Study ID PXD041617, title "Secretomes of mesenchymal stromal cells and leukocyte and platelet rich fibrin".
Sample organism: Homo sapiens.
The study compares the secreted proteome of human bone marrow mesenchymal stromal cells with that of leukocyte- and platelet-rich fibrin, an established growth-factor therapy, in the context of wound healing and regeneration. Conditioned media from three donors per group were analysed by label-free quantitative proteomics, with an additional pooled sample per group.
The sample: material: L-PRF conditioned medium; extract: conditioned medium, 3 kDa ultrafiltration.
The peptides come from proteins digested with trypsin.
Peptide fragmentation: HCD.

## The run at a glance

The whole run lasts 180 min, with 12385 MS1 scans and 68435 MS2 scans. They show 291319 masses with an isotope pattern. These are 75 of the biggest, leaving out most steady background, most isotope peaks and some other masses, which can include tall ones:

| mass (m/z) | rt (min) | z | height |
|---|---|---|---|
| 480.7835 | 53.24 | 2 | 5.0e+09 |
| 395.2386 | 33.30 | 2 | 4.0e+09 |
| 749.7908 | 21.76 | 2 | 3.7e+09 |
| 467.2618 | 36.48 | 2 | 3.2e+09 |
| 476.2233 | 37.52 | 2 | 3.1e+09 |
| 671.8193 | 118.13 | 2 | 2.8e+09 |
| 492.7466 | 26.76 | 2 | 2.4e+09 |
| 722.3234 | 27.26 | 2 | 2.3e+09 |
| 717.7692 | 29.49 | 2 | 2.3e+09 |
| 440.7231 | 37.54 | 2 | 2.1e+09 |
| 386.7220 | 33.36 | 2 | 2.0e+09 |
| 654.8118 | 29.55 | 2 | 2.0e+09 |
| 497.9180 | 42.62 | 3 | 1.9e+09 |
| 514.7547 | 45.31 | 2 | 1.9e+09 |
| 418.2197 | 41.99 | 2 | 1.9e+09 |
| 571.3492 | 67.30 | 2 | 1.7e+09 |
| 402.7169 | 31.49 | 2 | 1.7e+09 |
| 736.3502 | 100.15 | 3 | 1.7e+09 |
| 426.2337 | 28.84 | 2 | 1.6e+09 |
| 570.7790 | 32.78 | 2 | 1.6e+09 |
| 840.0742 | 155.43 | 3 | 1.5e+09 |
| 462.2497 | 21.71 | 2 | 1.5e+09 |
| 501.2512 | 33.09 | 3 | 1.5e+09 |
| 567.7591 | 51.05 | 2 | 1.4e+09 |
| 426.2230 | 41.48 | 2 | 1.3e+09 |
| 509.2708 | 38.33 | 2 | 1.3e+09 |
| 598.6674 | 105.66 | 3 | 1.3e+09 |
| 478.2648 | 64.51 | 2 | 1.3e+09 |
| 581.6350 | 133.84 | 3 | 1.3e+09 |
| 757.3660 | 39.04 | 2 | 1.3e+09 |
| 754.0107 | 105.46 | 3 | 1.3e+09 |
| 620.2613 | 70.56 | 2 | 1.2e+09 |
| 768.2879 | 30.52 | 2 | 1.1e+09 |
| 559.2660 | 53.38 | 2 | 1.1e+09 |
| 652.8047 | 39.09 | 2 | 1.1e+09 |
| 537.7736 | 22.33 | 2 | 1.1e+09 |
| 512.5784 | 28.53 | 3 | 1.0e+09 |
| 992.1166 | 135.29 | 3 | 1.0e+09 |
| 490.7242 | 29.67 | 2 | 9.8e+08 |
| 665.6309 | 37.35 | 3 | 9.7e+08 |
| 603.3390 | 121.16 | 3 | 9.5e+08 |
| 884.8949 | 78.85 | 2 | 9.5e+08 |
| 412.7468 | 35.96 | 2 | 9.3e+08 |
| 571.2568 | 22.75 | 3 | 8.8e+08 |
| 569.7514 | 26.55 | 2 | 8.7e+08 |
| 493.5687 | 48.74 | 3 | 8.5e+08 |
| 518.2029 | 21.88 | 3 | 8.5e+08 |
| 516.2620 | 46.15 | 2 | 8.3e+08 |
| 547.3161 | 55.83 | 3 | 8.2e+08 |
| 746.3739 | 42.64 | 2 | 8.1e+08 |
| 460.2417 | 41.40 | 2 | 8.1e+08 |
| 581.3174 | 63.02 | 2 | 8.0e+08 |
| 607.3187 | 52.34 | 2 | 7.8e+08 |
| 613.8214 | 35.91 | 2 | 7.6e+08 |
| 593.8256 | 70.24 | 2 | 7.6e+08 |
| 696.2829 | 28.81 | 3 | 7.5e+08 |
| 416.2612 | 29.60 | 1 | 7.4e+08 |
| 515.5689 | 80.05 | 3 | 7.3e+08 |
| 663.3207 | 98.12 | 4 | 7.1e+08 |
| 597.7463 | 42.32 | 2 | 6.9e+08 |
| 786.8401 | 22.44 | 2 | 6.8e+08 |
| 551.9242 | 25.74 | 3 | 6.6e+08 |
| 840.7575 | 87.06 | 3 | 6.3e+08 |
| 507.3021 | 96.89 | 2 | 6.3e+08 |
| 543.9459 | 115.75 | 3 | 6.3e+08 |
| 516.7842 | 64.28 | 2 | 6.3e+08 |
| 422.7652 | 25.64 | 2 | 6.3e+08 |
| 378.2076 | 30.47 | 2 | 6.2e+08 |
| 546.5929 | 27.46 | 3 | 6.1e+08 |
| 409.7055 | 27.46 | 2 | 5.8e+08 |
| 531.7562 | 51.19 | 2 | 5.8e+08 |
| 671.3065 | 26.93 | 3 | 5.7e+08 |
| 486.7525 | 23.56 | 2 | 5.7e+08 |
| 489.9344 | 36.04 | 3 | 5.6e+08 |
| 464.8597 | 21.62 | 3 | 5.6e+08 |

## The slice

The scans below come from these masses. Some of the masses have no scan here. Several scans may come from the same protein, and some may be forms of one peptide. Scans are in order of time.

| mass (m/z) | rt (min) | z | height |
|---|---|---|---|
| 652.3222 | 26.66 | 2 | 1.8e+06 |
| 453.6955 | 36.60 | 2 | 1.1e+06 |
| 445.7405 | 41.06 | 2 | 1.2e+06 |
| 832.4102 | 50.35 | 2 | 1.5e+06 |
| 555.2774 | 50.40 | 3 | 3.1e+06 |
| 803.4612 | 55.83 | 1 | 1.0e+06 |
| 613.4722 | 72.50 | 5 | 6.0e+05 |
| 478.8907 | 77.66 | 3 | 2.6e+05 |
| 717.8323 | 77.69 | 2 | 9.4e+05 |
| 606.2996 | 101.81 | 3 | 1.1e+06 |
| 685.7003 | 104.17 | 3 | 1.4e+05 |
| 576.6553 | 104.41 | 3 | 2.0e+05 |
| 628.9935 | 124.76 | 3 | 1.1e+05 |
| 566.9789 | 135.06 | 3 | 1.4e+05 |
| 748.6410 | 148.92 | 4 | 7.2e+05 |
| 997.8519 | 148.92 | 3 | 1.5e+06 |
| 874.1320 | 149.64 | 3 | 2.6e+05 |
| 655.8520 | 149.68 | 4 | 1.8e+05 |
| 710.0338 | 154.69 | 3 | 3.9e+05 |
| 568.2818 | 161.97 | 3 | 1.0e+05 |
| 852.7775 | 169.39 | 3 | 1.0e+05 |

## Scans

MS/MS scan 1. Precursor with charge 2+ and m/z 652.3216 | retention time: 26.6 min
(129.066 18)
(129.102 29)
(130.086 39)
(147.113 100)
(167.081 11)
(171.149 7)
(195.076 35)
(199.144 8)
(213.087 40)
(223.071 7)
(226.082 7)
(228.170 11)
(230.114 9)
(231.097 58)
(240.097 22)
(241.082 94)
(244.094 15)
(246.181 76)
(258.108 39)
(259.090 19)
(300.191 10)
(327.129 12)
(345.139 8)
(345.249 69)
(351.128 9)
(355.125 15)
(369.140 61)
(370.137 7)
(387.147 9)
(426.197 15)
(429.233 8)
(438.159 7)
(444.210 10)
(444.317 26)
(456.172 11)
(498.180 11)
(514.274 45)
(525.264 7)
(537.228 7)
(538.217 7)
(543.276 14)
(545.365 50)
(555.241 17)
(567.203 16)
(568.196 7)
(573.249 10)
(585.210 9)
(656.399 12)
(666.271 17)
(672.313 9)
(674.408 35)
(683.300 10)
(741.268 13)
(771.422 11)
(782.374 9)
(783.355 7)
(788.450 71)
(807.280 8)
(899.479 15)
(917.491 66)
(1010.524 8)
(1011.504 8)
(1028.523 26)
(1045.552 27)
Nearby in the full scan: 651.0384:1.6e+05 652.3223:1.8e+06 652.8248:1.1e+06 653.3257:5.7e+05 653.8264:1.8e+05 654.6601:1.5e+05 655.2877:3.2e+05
Candidate: EEQENETVVVK
P(correct): 99%
Annotation:
(129.066 18) [unknown]
(129.102 29) [y1-H2O]
(130.086 39) [y1-NH3]
(147.113 100) [y1]
(167.081 11) [unknown]
(171.149 7) [int(VV-CO)]
(195.076 35) [unknown]
(199.144 8) [int(VV)]
(213.087 40) [unknown]
(223.071 7) [unknown]
(226.082 7) [int(EN-H2O)]
(228.170 11) [y2-H2O]
(230.114 9) [int(EQ-CO)]
(231.097 58) [a2]
(240.097 22) [int(EQ-H2O)]
(241.082 94) [b2-H2O]
(244.094 15) [int(EN)]
(246.181 76) [y2]
(258.108 39) [int(EQ)]
(259.090 19) [b2]
(300.191 10) [int(TVV)]
(327.129 12) [int(NET-H2O)]
(345.139 8) [int(NET)]
(345.249 69) [y3]
(351.128 9) [unknown]
(355.125 15) [unknown]
(369.140 61) [b3-H2O]
(370.137 7) [unknown]
(387.147 9) [b3]
(426.197 15) [unknown]
(429.233 8) [int(ETVV)]
(438.159 7) [unknown]
(444.210 10) [int(NETV)]
(444.317 26) [y4]
(456.172 11) [unknown]
(498.180 11) [b4-H2O]
(514.274 45) [y9-H2O^2]
(525.264 7) [unknown]
(537.228 7) [unknown]
(538.217 7) [unknown]
(543.276 14) [unknown]
(545.365 50) [y5]
(555.241 17) [unknown]
(567.203 16) [unknown]
(568.196 7) [unknown]
(573.249 10) [unknown]
(585.210 9) [unknown]
(656.399 12) [y6-H2O]
(666.271 17) [unknown]
(672.313 9) [unknown]
(674.408 35) [y6]
(683.300 10) [unknown]
(741.268 13) [b6-H2O]
(771.422 11) [y7-NH3]
(782.374 9) [unknown]
(783.355 7) [unknown]
(788.450 71) [y7]
(807.280 8) [unknown]
(899.479 15) [y8-H2O]
(917.491 66) [y8]
(1010.524 8) [unknown]
(1011.504 8) [unknown]
(1028.523 26) [y9-NH3]
(1045.552 27) [y9]

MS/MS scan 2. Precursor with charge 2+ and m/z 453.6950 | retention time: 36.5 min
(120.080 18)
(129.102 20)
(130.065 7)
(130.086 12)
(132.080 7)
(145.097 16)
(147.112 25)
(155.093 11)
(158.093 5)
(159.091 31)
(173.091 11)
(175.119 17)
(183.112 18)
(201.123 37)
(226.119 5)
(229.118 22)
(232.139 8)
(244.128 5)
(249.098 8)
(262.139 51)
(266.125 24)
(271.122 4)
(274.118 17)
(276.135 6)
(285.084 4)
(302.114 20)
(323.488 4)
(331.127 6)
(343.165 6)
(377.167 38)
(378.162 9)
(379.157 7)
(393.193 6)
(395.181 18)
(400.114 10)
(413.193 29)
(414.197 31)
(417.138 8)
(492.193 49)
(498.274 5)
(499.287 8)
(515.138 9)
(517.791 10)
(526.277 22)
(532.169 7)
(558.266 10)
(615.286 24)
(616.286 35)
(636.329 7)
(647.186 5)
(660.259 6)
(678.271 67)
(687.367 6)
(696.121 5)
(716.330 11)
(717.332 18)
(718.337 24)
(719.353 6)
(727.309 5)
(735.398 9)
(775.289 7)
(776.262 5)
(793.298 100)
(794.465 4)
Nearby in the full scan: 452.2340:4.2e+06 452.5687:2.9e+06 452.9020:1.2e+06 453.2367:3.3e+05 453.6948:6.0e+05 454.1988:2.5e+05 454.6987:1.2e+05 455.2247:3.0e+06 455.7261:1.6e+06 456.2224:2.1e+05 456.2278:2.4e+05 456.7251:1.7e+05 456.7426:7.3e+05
Candidate: IDWDDDK
P(correct): 99%
Annotation:
(120.080 18) [unknown]
(129.102 20) [y1-H2O]
(130.065 7) [unknown]
(130.086 12) [y1-NH3]
(132.080 7) [unknown]
(145.097 16) [unknown]
(147.112 25) [y1]
(155.093 11) [unknown]
(158.093 5) [unknown]
(159.091 31) [imm(W)]
(173.091 11) [unknown]
(175.119 17) [unknown]
(183.112 18) [unknown]
(201.123 37) [a2]
(226.119 5) [unknown]
(229.118 22) [b2]
(232.139 8) [unknown]
(244.128 5) [y2-H2O]
(249.098 8) [unknown]
(262.139 51) [y2]
(266.125 24) [unknown]
(271.122 4) [unknown]
(274.118 17) [int(DW-CO)]
(276.135 6) [unknown]
(285.084 4) [unknown]
(302.114 20) [int(DW)]
(323.488 4) [unknown]
(331.127 6) [y5-NH3^2]
(343.165 6) [unknown]
(377.167 38) [y3]
(378.162 9) [unknown]
(379.157 7) [unknown]
(393.193 6) [unknown]
(395.181 18) [unknown]
(400.114 10) [unknown]
(413.193 29) [unknown]
(414.197 31) [unknown]
(417.138 8) [int(DWD)]
(492.193 49) [y4]
(498.274 5) [unknown]
(499.287 8) [unknown]
(515.138 9) [unknown]
(517.791 10) [unknown]
(526.277 22) [unknown]
(532.169 7) [int(DWDD)]
(558.266 10) [unknown]
(615.286 24) [unknown]
(616.286 35) [unknown]
(636.329 7) [unknown]
(647.186 5) [unknown]
(660.259 6) [y5-H2O]
(678.271 67) [y5]
(687.367 6) [unknown]
(696.121 5) [unknown]
(716.330 11) [unknown]
(717.332 18) [unknown]
(718.337 24) [unknown]
(719.353 6) [unknown]
(727.309 5) [unknown]
(735.398 9) [unknown]
(775.289 7) [y6-H2O]
(776.262 5) [unknown]
(793.298 100) [y6]
(794.465 4) [unknown]

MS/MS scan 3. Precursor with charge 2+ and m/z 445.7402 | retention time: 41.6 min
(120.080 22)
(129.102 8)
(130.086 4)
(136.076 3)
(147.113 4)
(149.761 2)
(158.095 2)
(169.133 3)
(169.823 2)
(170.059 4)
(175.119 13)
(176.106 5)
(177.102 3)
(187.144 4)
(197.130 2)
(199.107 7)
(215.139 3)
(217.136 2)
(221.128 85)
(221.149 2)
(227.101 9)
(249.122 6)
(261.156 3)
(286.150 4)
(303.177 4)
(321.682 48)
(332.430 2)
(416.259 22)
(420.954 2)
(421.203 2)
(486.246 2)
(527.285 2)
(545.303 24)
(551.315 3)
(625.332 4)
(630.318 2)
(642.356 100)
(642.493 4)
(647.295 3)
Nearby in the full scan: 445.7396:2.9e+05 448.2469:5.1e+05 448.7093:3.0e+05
Candidate: TFPEIQR
P(correct): 99%
Annotation:
(120.080 22) [imm(F)]
(129.102 8) [unknown]
(130.086 4) [unknown]
(136.076 3) [unknown]
(147.113 4) [unknown]
(149.761 2) [unknown]
(158.095 2) [y1-NH3]
(169.133 3) [unknown]
(169.823 2) [unknown]
(170.059 4) [unknown]
(175.119 13) [y1]
(176.106 5) [unknown]
(177.102 3) [unknown]
(187.144 4) [unknown]
(197.130 2) [unknown]
(199.107 7) [int(PE-CO)]
(215.139 3) [unknown]
(217.136 2) [unknown]
(221.128 85) [a2]
(221.149 2) [unknown]
(227.101 9) [int(PE)]
(249.122 6) [b2]
(261.156 3) [unknown]
(286.150 4) [y2-NH3]
(303.177 4) [y2]
(321.682 48) [y5^2]
(332.430 2) [unknown]
(416.259 22) [y3]
(420.954 2) [unknown]
(421.203 2) [unknown]
(486.246 2) [unknown]
(527.285 2) [unknown]
(545.303 24) [y4]
(551.315 3) [unknown]
(625.332 4) [y5-NH3]
(630.318 2) [unknown]
(642.356 100) [y5]
(642.493 4) [unknown]
(647.295 3) [unknown]

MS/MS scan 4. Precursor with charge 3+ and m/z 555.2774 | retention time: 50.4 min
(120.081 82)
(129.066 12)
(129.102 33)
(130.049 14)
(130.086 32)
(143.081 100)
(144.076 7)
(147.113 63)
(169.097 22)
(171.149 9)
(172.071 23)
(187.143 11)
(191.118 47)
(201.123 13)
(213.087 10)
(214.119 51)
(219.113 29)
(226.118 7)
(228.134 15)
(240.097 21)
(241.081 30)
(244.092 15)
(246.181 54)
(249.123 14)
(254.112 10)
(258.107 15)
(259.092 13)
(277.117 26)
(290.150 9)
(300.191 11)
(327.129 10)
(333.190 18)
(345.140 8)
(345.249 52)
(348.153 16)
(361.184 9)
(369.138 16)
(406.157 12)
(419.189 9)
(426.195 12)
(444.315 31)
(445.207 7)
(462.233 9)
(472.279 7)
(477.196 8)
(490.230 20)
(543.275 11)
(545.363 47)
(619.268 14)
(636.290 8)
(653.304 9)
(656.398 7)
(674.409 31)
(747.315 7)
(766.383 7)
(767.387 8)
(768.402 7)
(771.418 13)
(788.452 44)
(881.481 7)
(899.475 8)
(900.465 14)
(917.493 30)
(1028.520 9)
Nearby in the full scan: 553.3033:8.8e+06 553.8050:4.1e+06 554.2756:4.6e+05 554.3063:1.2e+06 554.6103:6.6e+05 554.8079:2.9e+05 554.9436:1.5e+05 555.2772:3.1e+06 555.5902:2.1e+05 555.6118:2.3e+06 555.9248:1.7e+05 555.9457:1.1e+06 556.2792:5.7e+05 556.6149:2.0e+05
Relative to scan 1, the neutral mass is about 360.18 Da heavier. Shared peaks include that scan's y1, y2, y3, y4, y5, y6, y7 and y8. Shifted by that mass: scan 1's b2 to 619.268 (b6 here).
Candidate: AAAFEEQENETVVVK
P(correct): 99%
Annotation:
(120.081 82) [imm(F)]
(129.066 12) [unknown]
(129.102 33) [y1-H2O]
(130.049 14) [unknown]
(130.086 32) [y1-NH3]
(143.081 100) [b2]
(144.076 7) [unknown]
(147.113 63) [y1]
(169.097 22) [unknown]
(171.149 9) [unknown]
(172.071 23) [unknown]
(187.143 11) [unknown]
(191.118 47) [int(AF-CO)]
(201.123 13) [int(TV)]
(213.087 10) [unknown]
(214.119 51) [b3]
(219.113 29) [int(AF)]
(226.118 7) [unknown]
(228.134 15) [unknown]
(240.097 21) [int(EQ-H2O)]
(241.081 30) [int(EE-H2O)]
(244.092 15) [int(EN)]
(246.181 54) [y2]
(249.123 14) [int(FE-CO)]
(254.112 10) [unknown]
(258.107 15) [int(EQ)]
(259.092 13) [int(EE)]
(277.117 26) [int(FE)]
(290.150 9) [int(AAF)]
(300.191 11) [int(TVV)]
(327.129 10) [int(NET-H2O)]
(333.190 18) [a4]
(345.140 8) [int(NET)]
(345.249 52) [y3]
(348.153 16) [int(AFE)]
(361.184 9) [b4]
(369.138 16) [unknown]
(406.157 12) [int(FEE)]
(419.189 9) [int(AAFE)]
(426.195 12) [unknown]
(444.315 31) [y4]
(445.207 7) [unknown]
(462.233 9) [a5]
(472.279 7) [unknown]
(477.196 8) [int(AFEE)]
(490.230 20) [b5]
(543.275 11) [unknown]
(545.363 47) [y5]
(619.268 14) [b6]
(636.290 8) [unknown]
(653.304 9) [unknown]
(656.398 7) [y6-H2O]
(674.409 31) [y6]
(747.315 7) [unknown]
(766.383 7) [unknown]
(767.387 8) [unknown]
(768.402 7) [unknown]
(771.418 13) [y7-NH3]
(788.452 44) [y7]
(881.481 7) [unknown]
(899.475 8) [y8-H2O]
(900.465 14) [y8-NH3]
(917.493 30) [y8]
(1028.520 9) [y9-NH3]

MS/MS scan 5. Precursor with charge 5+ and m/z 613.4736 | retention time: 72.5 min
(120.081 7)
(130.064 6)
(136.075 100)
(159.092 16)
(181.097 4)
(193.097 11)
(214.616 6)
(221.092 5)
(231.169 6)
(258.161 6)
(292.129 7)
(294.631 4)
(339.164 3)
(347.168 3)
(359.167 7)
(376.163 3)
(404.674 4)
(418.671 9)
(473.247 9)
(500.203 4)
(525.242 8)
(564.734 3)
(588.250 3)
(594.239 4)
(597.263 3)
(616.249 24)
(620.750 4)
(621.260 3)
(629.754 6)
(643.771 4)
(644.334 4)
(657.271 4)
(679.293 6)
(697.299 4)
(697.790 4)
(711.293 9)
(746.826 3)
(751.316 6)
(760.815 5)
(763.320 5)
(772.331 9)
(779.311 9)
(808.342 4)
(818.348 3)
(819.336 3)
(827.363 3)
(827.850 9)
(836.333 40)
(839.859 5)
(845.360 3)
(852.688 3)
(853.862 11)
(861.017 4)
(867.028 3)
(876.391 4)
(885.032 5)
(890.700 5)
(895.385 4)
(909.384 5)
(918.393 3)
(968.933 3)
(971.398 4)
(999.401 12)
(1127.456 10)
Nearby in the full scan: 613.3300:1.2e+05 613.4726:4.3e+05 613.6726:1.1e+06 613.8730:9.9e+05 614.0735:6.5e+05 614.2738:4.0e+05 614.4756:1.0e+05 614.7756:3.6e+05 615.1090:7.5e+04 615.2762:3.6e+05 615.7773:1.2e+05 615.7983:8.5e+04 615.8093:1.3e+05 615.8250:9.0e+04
Candidate: no peptide assigned

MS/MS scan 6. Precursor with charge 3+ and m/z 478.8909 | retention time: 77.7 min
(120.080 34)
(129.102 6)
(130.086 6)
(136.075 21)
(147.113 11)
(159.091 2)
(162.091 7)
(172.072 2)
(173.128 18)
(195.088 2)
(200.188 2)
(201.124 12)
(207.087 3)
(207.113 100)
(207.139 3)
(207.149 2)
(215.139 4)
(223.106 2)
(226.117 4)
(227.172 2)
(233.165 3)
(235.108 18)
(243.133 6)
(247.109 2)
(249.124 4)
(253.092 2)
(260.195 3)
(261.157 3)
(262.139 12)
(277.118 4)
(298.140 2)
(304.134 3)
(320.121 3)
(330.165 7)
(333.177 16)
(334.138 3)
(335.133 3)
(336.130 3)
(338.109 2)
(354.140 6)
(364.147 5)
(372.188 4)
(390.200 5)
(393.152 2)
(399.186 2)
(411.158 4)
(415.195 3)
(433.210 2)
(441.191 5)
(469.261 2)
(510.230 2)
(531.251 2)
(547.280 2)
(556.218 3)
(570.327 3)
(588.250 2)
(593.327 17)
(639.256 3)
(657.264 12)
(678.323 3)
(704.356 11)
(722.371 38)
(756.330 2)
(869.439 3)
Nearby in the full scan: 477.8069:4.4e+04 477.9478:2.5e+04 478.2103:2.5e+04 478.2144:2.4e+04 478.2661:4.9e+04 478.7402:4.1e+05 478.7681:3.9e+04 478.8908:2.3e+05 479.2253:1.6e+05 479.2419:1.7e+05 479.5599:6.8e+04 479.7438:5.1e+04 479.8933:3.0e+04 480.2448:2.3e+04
Candidate: SLEVSYVTDHGPM
P(correct): 99%
Annotation:
(120.080 34) [unknown]
(129.102 6) [unknown]
(130.086 6) [unknown]
(136.075 21) [imm(Y)]
(147.113 11) [unknown]
(159.091 2) [unknown]
(162.091 7) [unknown]
(172.072 2) [unknown]
(173.128 18) [a2]
(195.088 2) [unknown]
(200.188 2) [unknown]
(201.124 12) [b2]
(207.087 3) [unknown]
(207.113 100) [unknown]
(207.139 3) [unknown]
(207.149 2) [unknown]
(215.139 4) [unknown]
(223.106 2) [unknown]
(226.117 4) [unknown]
(227.172 2) [unknown]
(233.165 3) [unknown]
(235.108 18) [unknown]
(243.133 6) [unknown]
(247.109 2) [y2]
(249.124 4) [unknown]
(253.092 2) [unknown]
(260.195 3) [unknown]
(261.157 3) [unknown]
(262.139 12) [unknown]
(277.118 4) [unknown]
(298.140 2) [unknown]
(304.134 3) [y3]
(320.121 3) [unknown]
(330.165 7) [b3]
(333.177 16) [unknown]
(334.138 3) [unknown]
(335.133 3) [unknown]
(336.130 3) [unknown]
(338.109 2) [unknown]
(354.140 6) [unknown]
(364.147 5) [unknown]
(372.188 4) [unknown]
(390.200 5) [unknown]
(393.152 2) [unknown]
(399.186 2) [unknown]
(411.158 4) [unknown]
(415.195 3) [unknown]
(433.210 2) [unknown]
(441.191 5) [y4]
(469.261 2) [unknown]
(510.230 2) [unknown]
(531.251 2) [unknown]
(547.280 2) [unknown]
(556.218 3) [y5]
(570.327 3) [unknown]
(588.250 2) [unknown]
(593.327 17) [unknown]
(639.256 3) [y6-H2O]
(657.264 12) [y6]
(678.323 3) [unknown]
(704.356 11) [unknown]
(722.371 38) [unknown]
(756.330 2) [y7]
(869.439 3) [unknown]

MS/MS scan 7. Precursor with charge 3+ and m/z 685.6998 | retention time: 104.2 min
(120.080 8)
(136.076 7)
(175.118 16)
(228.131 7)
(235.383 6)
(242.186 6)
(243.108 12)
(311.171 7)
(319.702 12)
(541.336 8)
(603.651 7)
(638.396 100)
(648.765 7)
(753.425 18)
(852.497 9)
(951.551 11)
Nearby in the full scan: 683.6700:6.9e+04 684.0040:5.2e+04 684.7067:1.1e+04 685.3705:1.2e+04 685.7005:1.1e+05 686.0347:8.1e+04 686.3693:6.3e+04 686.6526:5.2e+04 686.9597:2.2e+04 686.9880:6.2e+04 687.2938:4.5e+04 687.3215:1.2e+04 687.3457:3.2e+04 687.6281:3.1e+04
Candidate: GNALQYETVQVVDPGPVLR
P(correct): 90%
Annotation:
(120.080 8) [unknown]
(136.076 7) [imm(Y)]
(175.118 16) [y1]
(228.131 7) [int(VQ)]
(235.383 6) [unknown]
(242.186 6) [unknown]
(243.108 12) [b3]
(311.171 7) [unknown]
(319.702 12) [y6^2]
(541.336 8) [y5]
(603.651 7) [unknown]
(638.396 100) [y6]
(648.765 7) [unknown]
(753.425 18) [y7]
(852.497 9) [y8]
(951.551 11) [y9]

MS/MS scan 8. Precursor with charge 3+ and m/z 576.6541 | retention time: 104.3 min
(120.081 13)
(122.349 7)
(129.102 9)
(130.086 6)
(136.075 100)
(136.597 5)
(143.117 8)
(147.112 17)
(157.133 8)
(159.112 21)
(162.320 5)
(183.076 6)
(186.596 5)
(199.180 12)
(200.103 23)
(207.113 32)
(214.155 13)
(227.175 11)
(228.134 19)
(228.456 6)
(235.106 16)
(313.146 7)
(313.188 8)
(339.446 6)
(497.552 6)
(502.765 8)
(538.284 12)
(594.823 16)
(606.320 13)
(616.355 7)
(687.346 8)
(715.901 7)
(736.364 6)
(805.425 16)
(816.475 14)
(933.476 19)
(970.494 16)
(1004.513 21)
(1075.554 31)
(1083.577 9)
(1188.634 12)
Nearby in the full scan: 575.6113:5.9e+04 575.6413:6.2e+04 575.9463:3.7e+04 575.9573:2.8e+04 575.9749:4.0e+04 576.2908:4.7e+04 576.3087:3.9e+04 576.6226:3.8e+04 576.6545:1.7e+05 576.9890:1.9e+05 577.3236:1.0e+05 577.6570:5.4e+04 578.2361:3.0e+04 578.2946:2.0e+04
Candidate: GGIAQIIAAQEEMLRK
P(correct): 90%
Annotation:
(120.081 13) [unknown]
(122.349 7) [unknown]
(129.102 9) [y1-H2O]
(130.086 6) [y1-NH3]
(136.075 100) [unknown]
(136.597 5) [unknown]
(143.117 8) [unknown]
(147.112 17) [y1]
(157.133 8) [unknown]
(159.112 21) [unknown]
(162.320 5) [unknown]
(183.076 6) [unknown]
(186.596 5) [unknown]
(199.180 12) [unknown]
(200.103 23) [unknown]
(207.113 32) [unknown]
(214.155 13) [unknown]
(227.175 11) [unknown]
(228.134 19) [b3]
(228.456 6) [unknown]
(235.106 16) [unknown]
(313.146 7) [unknown]
(313.188 8) [int(IAQ)]
(339.446 6) [unknown]
(497.552 6) [unknown]
(502.765 8) [y8^2]
(538.284 12) [y9^2]
(594.823 16) [y10^2]
(606.320 13) [unknown]
(616.355 7) [unknown]
(687.346 8) [unknown]
(715.901 7) [unknown]
(736.364 6) [unknown]
(805.425 16) [y6]
(816.475 14) [unknown]
(933.476 19) [y7]
(970.494 16) [unknown]
(1004.513 21) [y8]
(1075.554 31) [y9]
(1083.577 9) [unknown]
(1188.634 12) [y10]

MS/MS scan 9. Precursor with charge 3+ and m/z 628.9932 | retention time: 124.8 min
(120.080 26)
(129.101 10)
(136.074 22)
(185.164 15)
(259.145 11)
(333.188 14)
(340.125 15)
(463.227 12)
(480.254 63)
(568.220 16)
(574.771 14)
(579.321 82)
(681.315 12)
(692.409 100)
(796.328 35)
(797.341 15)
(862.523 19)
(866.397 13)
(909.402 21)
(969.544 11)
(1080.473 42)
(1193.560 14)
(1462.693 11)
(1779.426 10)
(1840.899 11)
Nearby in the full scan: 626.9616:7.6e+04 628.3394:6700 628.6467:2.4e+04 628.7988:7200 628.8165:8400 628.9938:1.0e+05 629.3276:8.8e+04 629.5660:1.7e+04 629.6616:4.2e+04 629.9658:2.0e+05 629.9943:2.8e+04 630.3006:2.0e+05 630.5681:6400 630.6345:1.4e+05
Candidate: SDHPMIDINGIIVFGTR
P(correct): 99%
Annotation:
(120.080 26) [imm(F)]
(129.101 10) [unknown]
(136.074 22) [unknown]
(185.164 15) [unknown]
(259.145 11) [y2-NH3]
(333.188 14) [y3]
(340.125 15) [b3]
(463.227 12) [y4-NH3]
(480.254 63) [y4]
(568.220 16) [b5]
(574.771 14) [unknown]
(579.321 82) [y5]
(681.315 12) [unknown]
(692.409 100) [y6]
(796.328 35) [b7]
(797.341 15) [unknown]
(862.523 19) [y8]
(866.397 13) [unknown]
(909.402 21) [b8]
(969.544 11) [unknown]
(1080.473 42) [b10]
(1193.560 14) [b11]
(1462.693 11) [unknown]
(1779.426 10) [unknown]
(1840.899 11) [unknown]

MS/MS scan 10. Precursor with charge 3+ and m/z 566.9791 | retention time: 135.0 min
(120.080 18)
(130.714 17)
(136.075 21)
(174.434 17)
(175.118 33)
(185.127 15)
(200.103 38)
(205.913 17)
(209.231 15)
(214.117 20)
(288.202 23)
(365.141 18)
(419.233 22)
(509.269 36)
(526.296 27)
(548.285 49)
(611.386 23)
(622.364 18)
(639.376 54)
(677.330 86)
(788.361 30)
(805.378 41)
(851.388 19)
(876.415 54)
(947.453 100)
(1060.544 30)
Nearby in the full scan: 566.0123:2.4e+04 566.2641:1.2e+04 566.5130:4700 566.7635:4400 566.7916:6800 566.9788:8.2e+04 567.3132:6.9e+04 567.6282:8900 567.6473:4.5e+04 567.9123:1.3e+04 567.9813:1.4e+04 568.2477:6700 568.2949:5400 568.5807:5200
Candidate: VGGIAQIIAAQEEMLR
P(correct): 99%
Annotation:
(120.080 18) [unknown]
(130.714 17) [unknown]
(136.075 21) [unknown]
(174.434 17) [unknown]
(175.118 33) [y1]
(185.127 15) [int(IA)]
(200.103 38) [int(AQ)]
(205.913 17) [unknown]
(209.231 15) [unknown]
(214.117 20) [b3]
(288.202 23) [y2]
(365.141 18) [unknown]
(419.233 22) [y3]
(509.269 36) [b6-NH3]
(526.296 27) [b6]
(548.285 49) [y4]
(611.386 23) [a7]
(622.364 18) [b7-NH3]
(639.376 54) [b7]
(677.330 86) [y5]
(788.361 30) [y6-NH3]
(805.378 41) [y6]
(851.388 19) [unknown]
(876.415 54) [y7]
(947.453 100) [y8]
(1060.544 30) [y9]

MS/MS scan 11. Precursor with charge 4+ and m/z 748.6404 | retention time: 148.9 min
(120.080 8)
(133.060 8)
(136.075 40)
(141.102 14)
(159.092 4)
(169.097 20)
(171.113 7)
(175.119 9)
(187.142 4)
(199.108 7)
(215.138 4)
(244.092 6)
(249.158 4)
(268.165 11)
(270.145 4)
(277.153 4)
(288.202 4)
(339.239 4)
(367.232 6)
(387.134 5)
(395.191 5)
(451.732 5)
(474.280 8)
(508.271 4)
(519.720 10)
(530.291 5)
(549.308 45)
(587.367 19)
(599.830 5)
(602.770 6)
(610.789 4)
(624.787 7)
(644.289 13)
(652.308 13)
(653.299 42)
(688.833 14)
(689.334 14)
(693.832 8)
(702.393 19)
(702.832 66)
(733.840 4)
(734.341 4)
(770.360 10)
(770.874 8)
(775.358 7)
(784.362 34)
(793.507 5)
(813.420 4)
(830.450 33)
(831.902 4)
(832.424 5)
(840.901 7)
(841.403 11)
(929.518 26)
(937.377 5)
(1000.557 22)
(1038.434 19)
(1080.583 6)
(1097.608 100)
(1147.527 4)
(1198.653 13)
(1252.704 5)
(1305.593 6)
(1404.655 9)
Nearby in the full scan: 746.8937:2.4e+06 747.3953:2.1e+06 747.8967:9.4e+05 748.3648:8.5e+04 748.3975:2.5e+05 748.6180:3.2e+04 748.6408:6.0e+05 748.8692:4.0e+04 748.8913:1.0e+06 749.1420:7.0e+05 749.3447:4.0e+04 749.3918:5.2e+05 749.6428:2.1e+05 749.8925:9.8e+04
Candidate: TPEC(cam)PSHTQPLGVYLLTPAVQDLWLR
P(correct): 99%
Annotation:
(120.080 8) [unknown]
(133.060 8) [unknown]
(136.075 40) [imm(Y)]
(141.102 14) [int(PA-CO)]
(159.092 4) [imm(W)]
(169.097 20) [int(PA)]
(171.113 7) [a2]
(175.119 9) [y1]
(187.142 4) [int(LT-CO)]
(199.108 7) [b2]
(215.138 4) [int(LT)]
(244.092 6) [int(QD)]
(249.158 4) [int(YL-CO)]
(268.165 11) [int(PLG)]
(270.145 4) [int(TPA)]
(277.153 4) [int(YL)]
(288.202 4) [y2]
(339.239 4) [unknown]
(367.232 6) [int(PLGV)]
(387.134 5) [int(PEC(cam))]
(395.191 5) [unknown]
(451.732 5) [unknown]
(474.280 8) [y3]
(508.271 4) [unknown]
(519.720 10) [b9^2]
(530.291 5) [unknown]
(549.308 45) [y9^2]
(587.367 19) [y4]
(599.830 5) [y10^2]
(602.770 6) [unknown]
(610.789 4) [unknown]
(624.787 7) [b11^2]
(644.289 13) [b12-H2O^2]
(652.308 13) [unknown]
(653.299 42) [b12^2]
(688.833 14) [unknown]
(689.334 14) [unknown]
(693.832 8) [b13-H2O^2]
(702.393 19) [y5]
(702.832 66) [b13^2]
(733.840 4) [unknown]
(734.341 4) [unknown]
(770.360 10) [unknown]
(770.874 8) [unknown]
(775.358 7) [b14-H2O^2]
(784.362 34) [b14^2]
(793.507 5) [unknown]
(813.420 4) [y6-NH3]
(830.450 33) [y6]
(831.902 4) [b15-H2O^2]
(832.424 5) [unknown]
(840.901 7) [b15^2]
(841.403 11) [b15^2 isotope]
(929.518 26) [y7]
(937.377 5) [unknown]
(1000.557 22) [y8]
(1038.434 19) [b9]
(1080.583 6) [y9-NH3]
(1097.608 100) [y9]
(1147.527 4) [unknown]
(1198.653 13) [y10]
(1252.704 5) [unknown]
(1305.593 6) [b12]
(1404.655 9) [b13]

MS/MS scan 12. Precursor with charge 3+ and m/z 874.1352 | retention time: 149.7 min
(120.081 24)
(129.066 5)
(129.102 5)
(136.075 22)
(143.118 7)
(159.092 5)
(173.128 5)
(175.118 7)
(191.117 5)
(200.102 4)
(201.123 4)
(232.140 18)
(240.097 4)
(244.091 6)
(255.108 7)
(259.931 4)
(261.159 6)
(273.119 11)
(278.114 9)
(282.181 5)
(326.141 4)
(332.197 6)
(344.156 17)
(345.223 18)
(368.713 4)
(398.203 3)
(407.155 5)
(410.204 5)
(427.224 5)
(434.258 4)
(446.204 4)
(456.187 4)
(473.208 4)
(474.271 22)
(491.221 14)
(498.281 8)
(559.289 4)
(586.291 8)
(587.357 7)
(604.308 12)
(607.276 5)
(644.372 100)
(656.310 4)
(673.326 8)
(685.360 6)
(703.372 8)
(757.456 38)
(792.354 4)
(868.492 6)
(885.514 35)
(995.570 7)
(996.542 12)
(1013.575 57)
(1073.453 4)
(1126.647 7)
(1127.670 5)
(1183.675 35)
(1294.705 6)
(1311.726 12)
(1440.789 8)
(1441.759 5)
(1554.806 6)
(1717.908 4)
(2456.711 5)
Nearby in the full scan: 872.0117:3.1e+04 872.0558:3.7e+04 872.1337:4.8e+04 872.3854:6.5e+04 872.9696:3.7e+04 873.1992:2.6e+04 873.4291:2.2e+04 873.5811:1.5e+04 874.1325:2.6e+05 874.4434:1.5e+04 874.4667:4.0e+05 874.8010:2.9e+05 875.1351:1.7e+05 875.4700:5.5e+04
Candidate: GSQAFLVSIYNEQGIQQIGLELGR
P(correct): 90%
Annotation:
(120.081 24) [imm(F)]
(129.066 5) [unknown]
(129.102 5) [unknown]
(136.075 22) [imm(Y)]
(143.118 7) [unknown]
(159.092 5) [unknown]
(173.128 5) [int(SI-CO)]
(175.118 7) [y1]
(191.117 5) [unknown]
(200.102 4) [int(QA)]
(201.123 4) [int(SI)]
(232.140 18) [y2]
(240.097 4) [unknown]
(244.091 6) [int(NE)]
(255.108 7) [b3-H2O]
(259.931 4) [unknown]
(261.159 6) [int(FL)]
(273.119 11) [b3]
(278.114 9) [int(YN)]
(282.181 5) [unknown]
(326.141 4) [b4-H2O]
(332.197 6) [int(AFL)]
(344.156 17) [b4]
(345.223 18) [y3]
(368.713 4) [unknown]
(398.203 3) [unknown]
(407.155 5) [int(YNE)]
(410.204 5) [unknown]
(427.224 5) [unknown]
(434.258 4) [y8-H2O^2]
(446.204 4) [unknown]
(456.187 4) [unknown]
(473.208 4) [b5-H2O]
(474.271 22) [y4]
(491.221 14) [b5]
(498.281 8) [y9-H2O^2]
(559.289 4) [unknown]
(586.291 8) [b6-H2O]
(587.357 7) [y5]
(604.308 12) [b6]
(607.276 5) [unknown]
(644.372 100) [y6]
(656.310 4) [unknown]
(673.326 8) [unknown]
(685.360 6) [b7-H2O]
(703.372 8) [b7]
(757.456 38) [y7]
(792.354 4) [unknown]
(868.492 6) [y8-NH3]
(885.514 35) [y8]
(995.570 7) [y9-H2O]
(996.542 12) [y9-NH3]
(1013.575 57) [y9]
(1073.453 4) [unknown]
(1126.647 7) [y10]
(1127.670 5) [unknown]
(1183.675 35) [y11]
(1294.705 6) [y12-NH3]
(1311.726 12) [y12]
(1440.789 8) [y13]
(1441.759 5) [unknown]
(1554.806 6) [y14]
(1717.908 4) [y15]
(2456.711 5) [unknown]

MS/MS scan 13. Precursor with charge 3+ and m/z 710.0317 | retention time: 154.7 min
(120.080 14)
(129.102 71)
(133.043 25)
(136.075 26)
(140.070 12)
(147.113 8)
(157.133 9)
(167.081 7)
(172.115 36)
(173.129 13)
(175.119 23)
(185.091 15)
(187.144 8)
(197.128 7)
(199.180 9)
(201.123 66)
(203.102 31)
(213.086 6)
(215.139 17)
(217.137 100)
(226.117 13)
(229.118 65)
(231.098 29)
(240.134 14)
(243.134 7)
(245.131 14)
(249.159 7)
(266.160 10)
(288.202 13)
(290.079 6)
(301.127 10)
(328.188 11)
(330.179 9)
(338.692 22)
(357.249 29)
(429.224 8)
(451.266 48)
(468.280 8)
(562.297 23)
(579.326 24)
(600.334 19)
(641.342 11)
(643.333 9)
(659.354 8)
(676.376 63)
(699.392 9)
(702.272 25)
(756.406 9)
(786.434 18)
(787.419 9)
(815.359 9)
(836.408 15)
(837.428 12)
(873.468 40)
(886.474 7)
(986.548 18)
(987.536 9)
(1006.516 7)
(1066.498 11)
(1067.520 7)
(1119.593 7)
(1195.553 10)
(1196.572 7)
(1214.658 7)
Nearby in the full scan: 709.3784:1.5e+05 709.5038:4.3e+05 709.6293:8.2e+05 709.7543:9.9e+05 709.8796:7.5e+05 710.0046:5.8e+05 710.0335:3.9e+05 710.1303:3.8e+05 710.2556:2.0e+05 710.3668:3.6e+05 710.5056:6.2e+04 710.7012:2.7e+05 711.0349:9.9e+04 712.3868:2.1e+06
Candidate: DLVPSLC(cam)EDLLSSVDQPLK
P(correct): 99%
Annotation:
(120.080 14) [unknown]
(129.102 71) [y1-H2O]
(133.043 25) [imm(C(cam))]
(136.075 26) [unknown]
(140.070 12) [unknown]
(147.113 8) [y1]
(157.133 9) [unknown]
(167.081 7) [unknown]
(172.115 36) [unknown]
(173.129 13) [unknown]
(175.119 23) [unknown]
(185.091 15) [unknown]
(187.144 8) [unknown]
(197.128 7) [unknown]
(199.180 9) [unknown]
(201.123 66) [a2]
(203.102 31) [unknown]
(213.086 6) [unknown]
(215.139 17) [unknown]
(217.137 100) [unknown]
(226.117 13) [unknown]
(229.118 65) [b2]
(231.098 29) [unknown]
(240.134 14) [unknown]
(243.134 7) [unknown]
(245.131 14) [unknown]
(249.159 7) [unknown]
(266.160 10) [unknown]
(288.202 13) [unknown]
(290.079 6) [unknown]
(301.127 10) [unknown]
(328.188 11) [b3]
(330.179 9) [unknown]
(338.692 22) [unknown]
(357.249 29) [y3]
(429.224 8) [unknown]
(451.266 48) [unknown]
(468.280 8) [y4-NH3]
(562.297 23) [unknown]
(579.326 24) [unknown]
(600.334 19) [y5]
(641.342 11) [unknown]
(643.333 9) [unknown]
(659.354 8) [unknown]
(676.376 63) [unknown]
(699.392 9) [unknown]
(702.272 25) [int(PSLC(cam)ED)]
(756.406 9) [unknown]
(786.434 18) [y7]
(787.419 9) [unknown]
(815.359 9) [unknown]
(836.408 15) [unknown]
(837.428 12) [unknown]
(873.468 40) [y8]
(886.474 7) [unknown]
(986.548 18) [y9]
(987.536 9) [unknown]
(1006.516 7) [unknown]
(1066.498 11) [unknown]
(1067.520 7) [unknown]
(1119.593 7) [unknown]
(1195.553 10) [unknown]
(1196.572 7) [unknown]
(1214.658 7) [y11]

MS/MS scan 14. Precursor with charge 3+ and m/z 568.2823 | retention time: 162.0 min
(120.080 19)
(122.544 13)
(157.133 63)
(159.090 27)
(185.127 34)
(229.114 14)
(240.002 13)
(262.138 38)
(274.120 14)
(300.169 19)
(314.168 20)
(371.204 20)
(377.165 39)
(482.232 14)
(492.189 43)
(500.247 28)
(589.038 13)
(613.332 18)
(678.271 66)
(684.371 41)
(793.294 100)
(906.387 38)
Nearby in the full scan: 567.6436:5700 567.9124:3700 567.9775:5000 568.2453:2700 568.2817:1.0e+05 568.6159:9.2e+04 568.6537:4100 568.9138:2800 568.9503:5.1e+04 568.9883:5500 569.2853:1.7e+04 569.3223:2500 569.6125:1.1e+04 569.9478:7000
Relative to scan 2, this peptide measures about 796.45 Da heavier. Recurring here: scan 2's y2, y3, y4, y5 and y6.
Candidate: ALEWLALIDWDDDK
P(correct): 99%
Annotation:
(120.080 19) [unknown]
(122.544 13) [unknown]
(157.133 63) [a2]
(159.090 27) [imm(W)]
(185.127 34) [b2]
(229.114 14) [unknown]
(240.002 13) [unknown]
(262.138 38) [y2]
(274.120 14) [unknown]
(300.169 19) [int(WL)]
(314.168 20) [b3]
(371.204 20) [int(WLA)]
(377.165 39) [y3]
(482.232 14) [b4-H2O]
(492.189 43) [y4]
(500.247 28) [b4]
(589.038 13) [unknown]
(613.332 18) [b5]
(678.271 66) [y5]
(684.371 41) [b6]
(793.294 100) [y6]
(906.387 38) [y7]

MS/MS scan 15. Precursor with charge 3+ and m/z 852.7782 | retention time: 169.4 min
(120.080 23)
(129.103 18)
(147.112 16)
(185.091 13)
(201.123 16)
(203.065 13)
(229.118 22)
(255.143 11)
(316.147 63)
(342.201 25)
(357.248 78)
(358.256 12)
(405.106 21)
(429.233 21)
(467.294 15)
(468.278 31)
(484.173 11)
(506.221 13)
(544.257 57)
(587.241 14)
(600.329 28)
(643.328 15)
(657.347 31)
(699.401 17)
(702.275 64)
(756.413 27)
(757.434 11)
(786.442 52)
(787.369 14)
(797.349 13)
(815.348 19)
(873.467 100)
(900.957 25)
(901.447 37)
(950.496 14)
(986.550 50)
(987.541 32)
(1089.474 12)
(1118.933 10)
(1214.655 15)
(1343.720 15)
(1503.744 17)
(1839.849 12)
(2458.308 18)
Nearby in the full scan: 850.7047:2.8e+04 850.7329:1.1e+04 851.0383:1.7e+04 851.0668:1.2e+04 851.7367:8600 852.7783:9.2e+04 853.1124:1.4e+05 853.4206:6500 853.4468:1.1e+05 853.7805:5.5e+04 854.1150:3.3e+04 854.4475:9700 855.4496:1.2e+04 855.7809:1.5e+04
Compared with scan 13, the neutral mass is about 428.24 Da heavier. Recurring here: that scan's y1, y3, y5, y7, y8, y9 and y11. Shifted by that mass: that scan's b2 to 657.347 (b6 here), b3 to 756.413 (b7 here).
Candidate: SDLIDLVPSLC(cam)EDLLSSVDQPLK
P(correct): 99%
Annotation:
(120.080 23) [unknown]
(129.103 18) [y1-H2O]
(147.112 16) [y1]
(185.091 13) [int(PS)]
(201.123 16) [int(SL)]
(203.065 13) [b2]
(229.118 22) [int(DL)]
(255.143 11) [unknown]
(316.147 63) [b3]
(342.201 25) [int(DLI)]
(357.248 78) [y3]
(358.256 12) [unknown]
(405.106 21) [int(C(cam)ED)]
(429.233 21) [b4]
(467.294 15) [y4-H2O]
(468.278 31) [y4-NH3]
(484.173 11) [unknown]
(506.221 13) [unknown]
(544.257 57) [b5]
(587.241 14) [unknown]
(600.329 28) [y5]
(643.328 15) [unknown]
(657.347 31) [b6]
(699.401 17) [y6]
(702.275 64) [int(PSLC(cam)ED)]
(756.413 27) [b7]
(757.434 11) [unknown]
(786.442 52) [y7]
(787.369 14) [unknown]
(797.349 13) [unknown]
(815.348 19) [unknown]
(873.467 100) [y8]
(900.957 25) [y16^2]
(901.447 37) [unknown]
(950.496 14) [y17^2]
(986.550 50) [y9]
(987.541 32) [unknown]
(1089.474 12) [unknown]
(1118.933 10) [unknown]
(1214.655 15) [y11]
(1343.720 15) [y12]
(1503.744 17) [y13]
(1839.849 12) [unknown]
(2458.308 18) [unknown]

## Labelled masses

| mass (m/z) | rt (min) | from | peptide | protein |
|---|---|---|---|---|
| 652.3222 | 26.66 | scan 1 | EEQENETVVVK | TLN1 |
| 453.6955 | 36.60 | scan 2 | IDWDDDK | IGHV2-70 (or a close relative) |
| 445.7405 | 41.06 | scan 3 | TFPEIQR | Immunoglobulin delta heavy chain (P0DOX3) (or a close relative) |
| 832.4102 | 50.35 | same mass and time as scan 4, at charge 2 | AAAFEEQENETVVVK | TLN1 |
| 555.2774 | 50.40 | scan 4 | AAAFEEQENETVVVK | TLN1 |
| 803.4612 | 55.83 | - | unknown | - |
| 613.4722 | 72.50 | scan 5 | unknown | - |
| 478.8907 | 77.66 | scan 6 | SLEVSYVTDHGPM | Immunoglobulin delta heavy chain (P0DOX3) (or a close relative) |
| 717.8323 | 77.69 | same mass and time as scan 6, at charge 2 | SLEVSYVTDHGPM | Immunoglobulin delta heavy chain (P0DOX3) (or a close relative) |
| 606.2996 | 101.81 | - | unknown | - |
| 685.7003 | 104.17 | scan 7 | GNALQYETVQVVDPGPVLR | PLXNA4 |
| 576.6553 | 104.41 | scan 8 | GGIAQIIAAQEEMLRK | TLN1 |
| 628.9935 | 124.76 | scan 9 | SDHPMIDINGIIVFGTR | COL5A1 |
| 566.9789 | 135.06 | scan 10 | VGGIAQIIAAQEEMLR | TLN1 |
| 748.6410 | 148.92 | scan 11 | TPEC(cam)PSHTQPLGVYLLTPAVQDLWLR | Immunoglobulin delta heavy chain (P0DOX3) (or a close relative) |
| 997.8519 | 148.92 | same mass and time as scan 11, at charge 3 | TPEC(cam)PSHTQPLGVYLLTPAVQDLWLR | Immunoglobulin delta heavy chain (P0DOX3) (or a close relative) |
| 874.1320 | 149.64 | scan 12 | GSQAFLVSIYNEQGIQQIGLELGR | COL5A1 |
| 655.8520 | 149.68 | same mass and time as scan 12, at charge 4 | GSQAFLVSIYNEQGIQQIGLELGR | COL5A1 |
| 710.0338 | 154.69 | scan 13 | DLVPSLC(cam)EDLLSSVDQPLK | CAPZB |
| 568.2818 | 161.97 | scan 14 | ALEWLALIDWDDDK | IGHV2-70 |
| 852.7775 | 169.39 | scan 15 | SDLIDLVPSLC(cam)EDLLSSVDQPLK | CAPZB |

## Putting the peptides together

- Scans 1, 4, 8 and 10: 4 peptides of Talin-1 (TLN1, Q9Y490). These scans cover residues 2477-2491 and 2495-2511 of its 2541 residues.
- Scans 2 and 14: 2 peptides of Immunoglobulin heavy variable 2-70 (IGHV2-70, P01814). These scans cover residues 65-78 of its 119 residues. 1 of the peptides could also come from a close relative.
- Scans 3, 6 and 11: 3 peptides of Immunoglobulin delta heavy chain (P0DOX3). These scans cover residues 182-188, 287-312 and 500-512 of its 512 residues. Each could also come from a close relative.
- Scans 9 and 12: 2 peptides of Collagen alpha-1(V) chain (COL5A1, P20908). These scans cover residues 111-134 and 194-210 of its 1838 residues.
- Scans 13 and 15: 2 peptides of F-actin-capping protein subunit beta (CAPZB, P47756). These scans cover residues 26-48 of its 272 residues.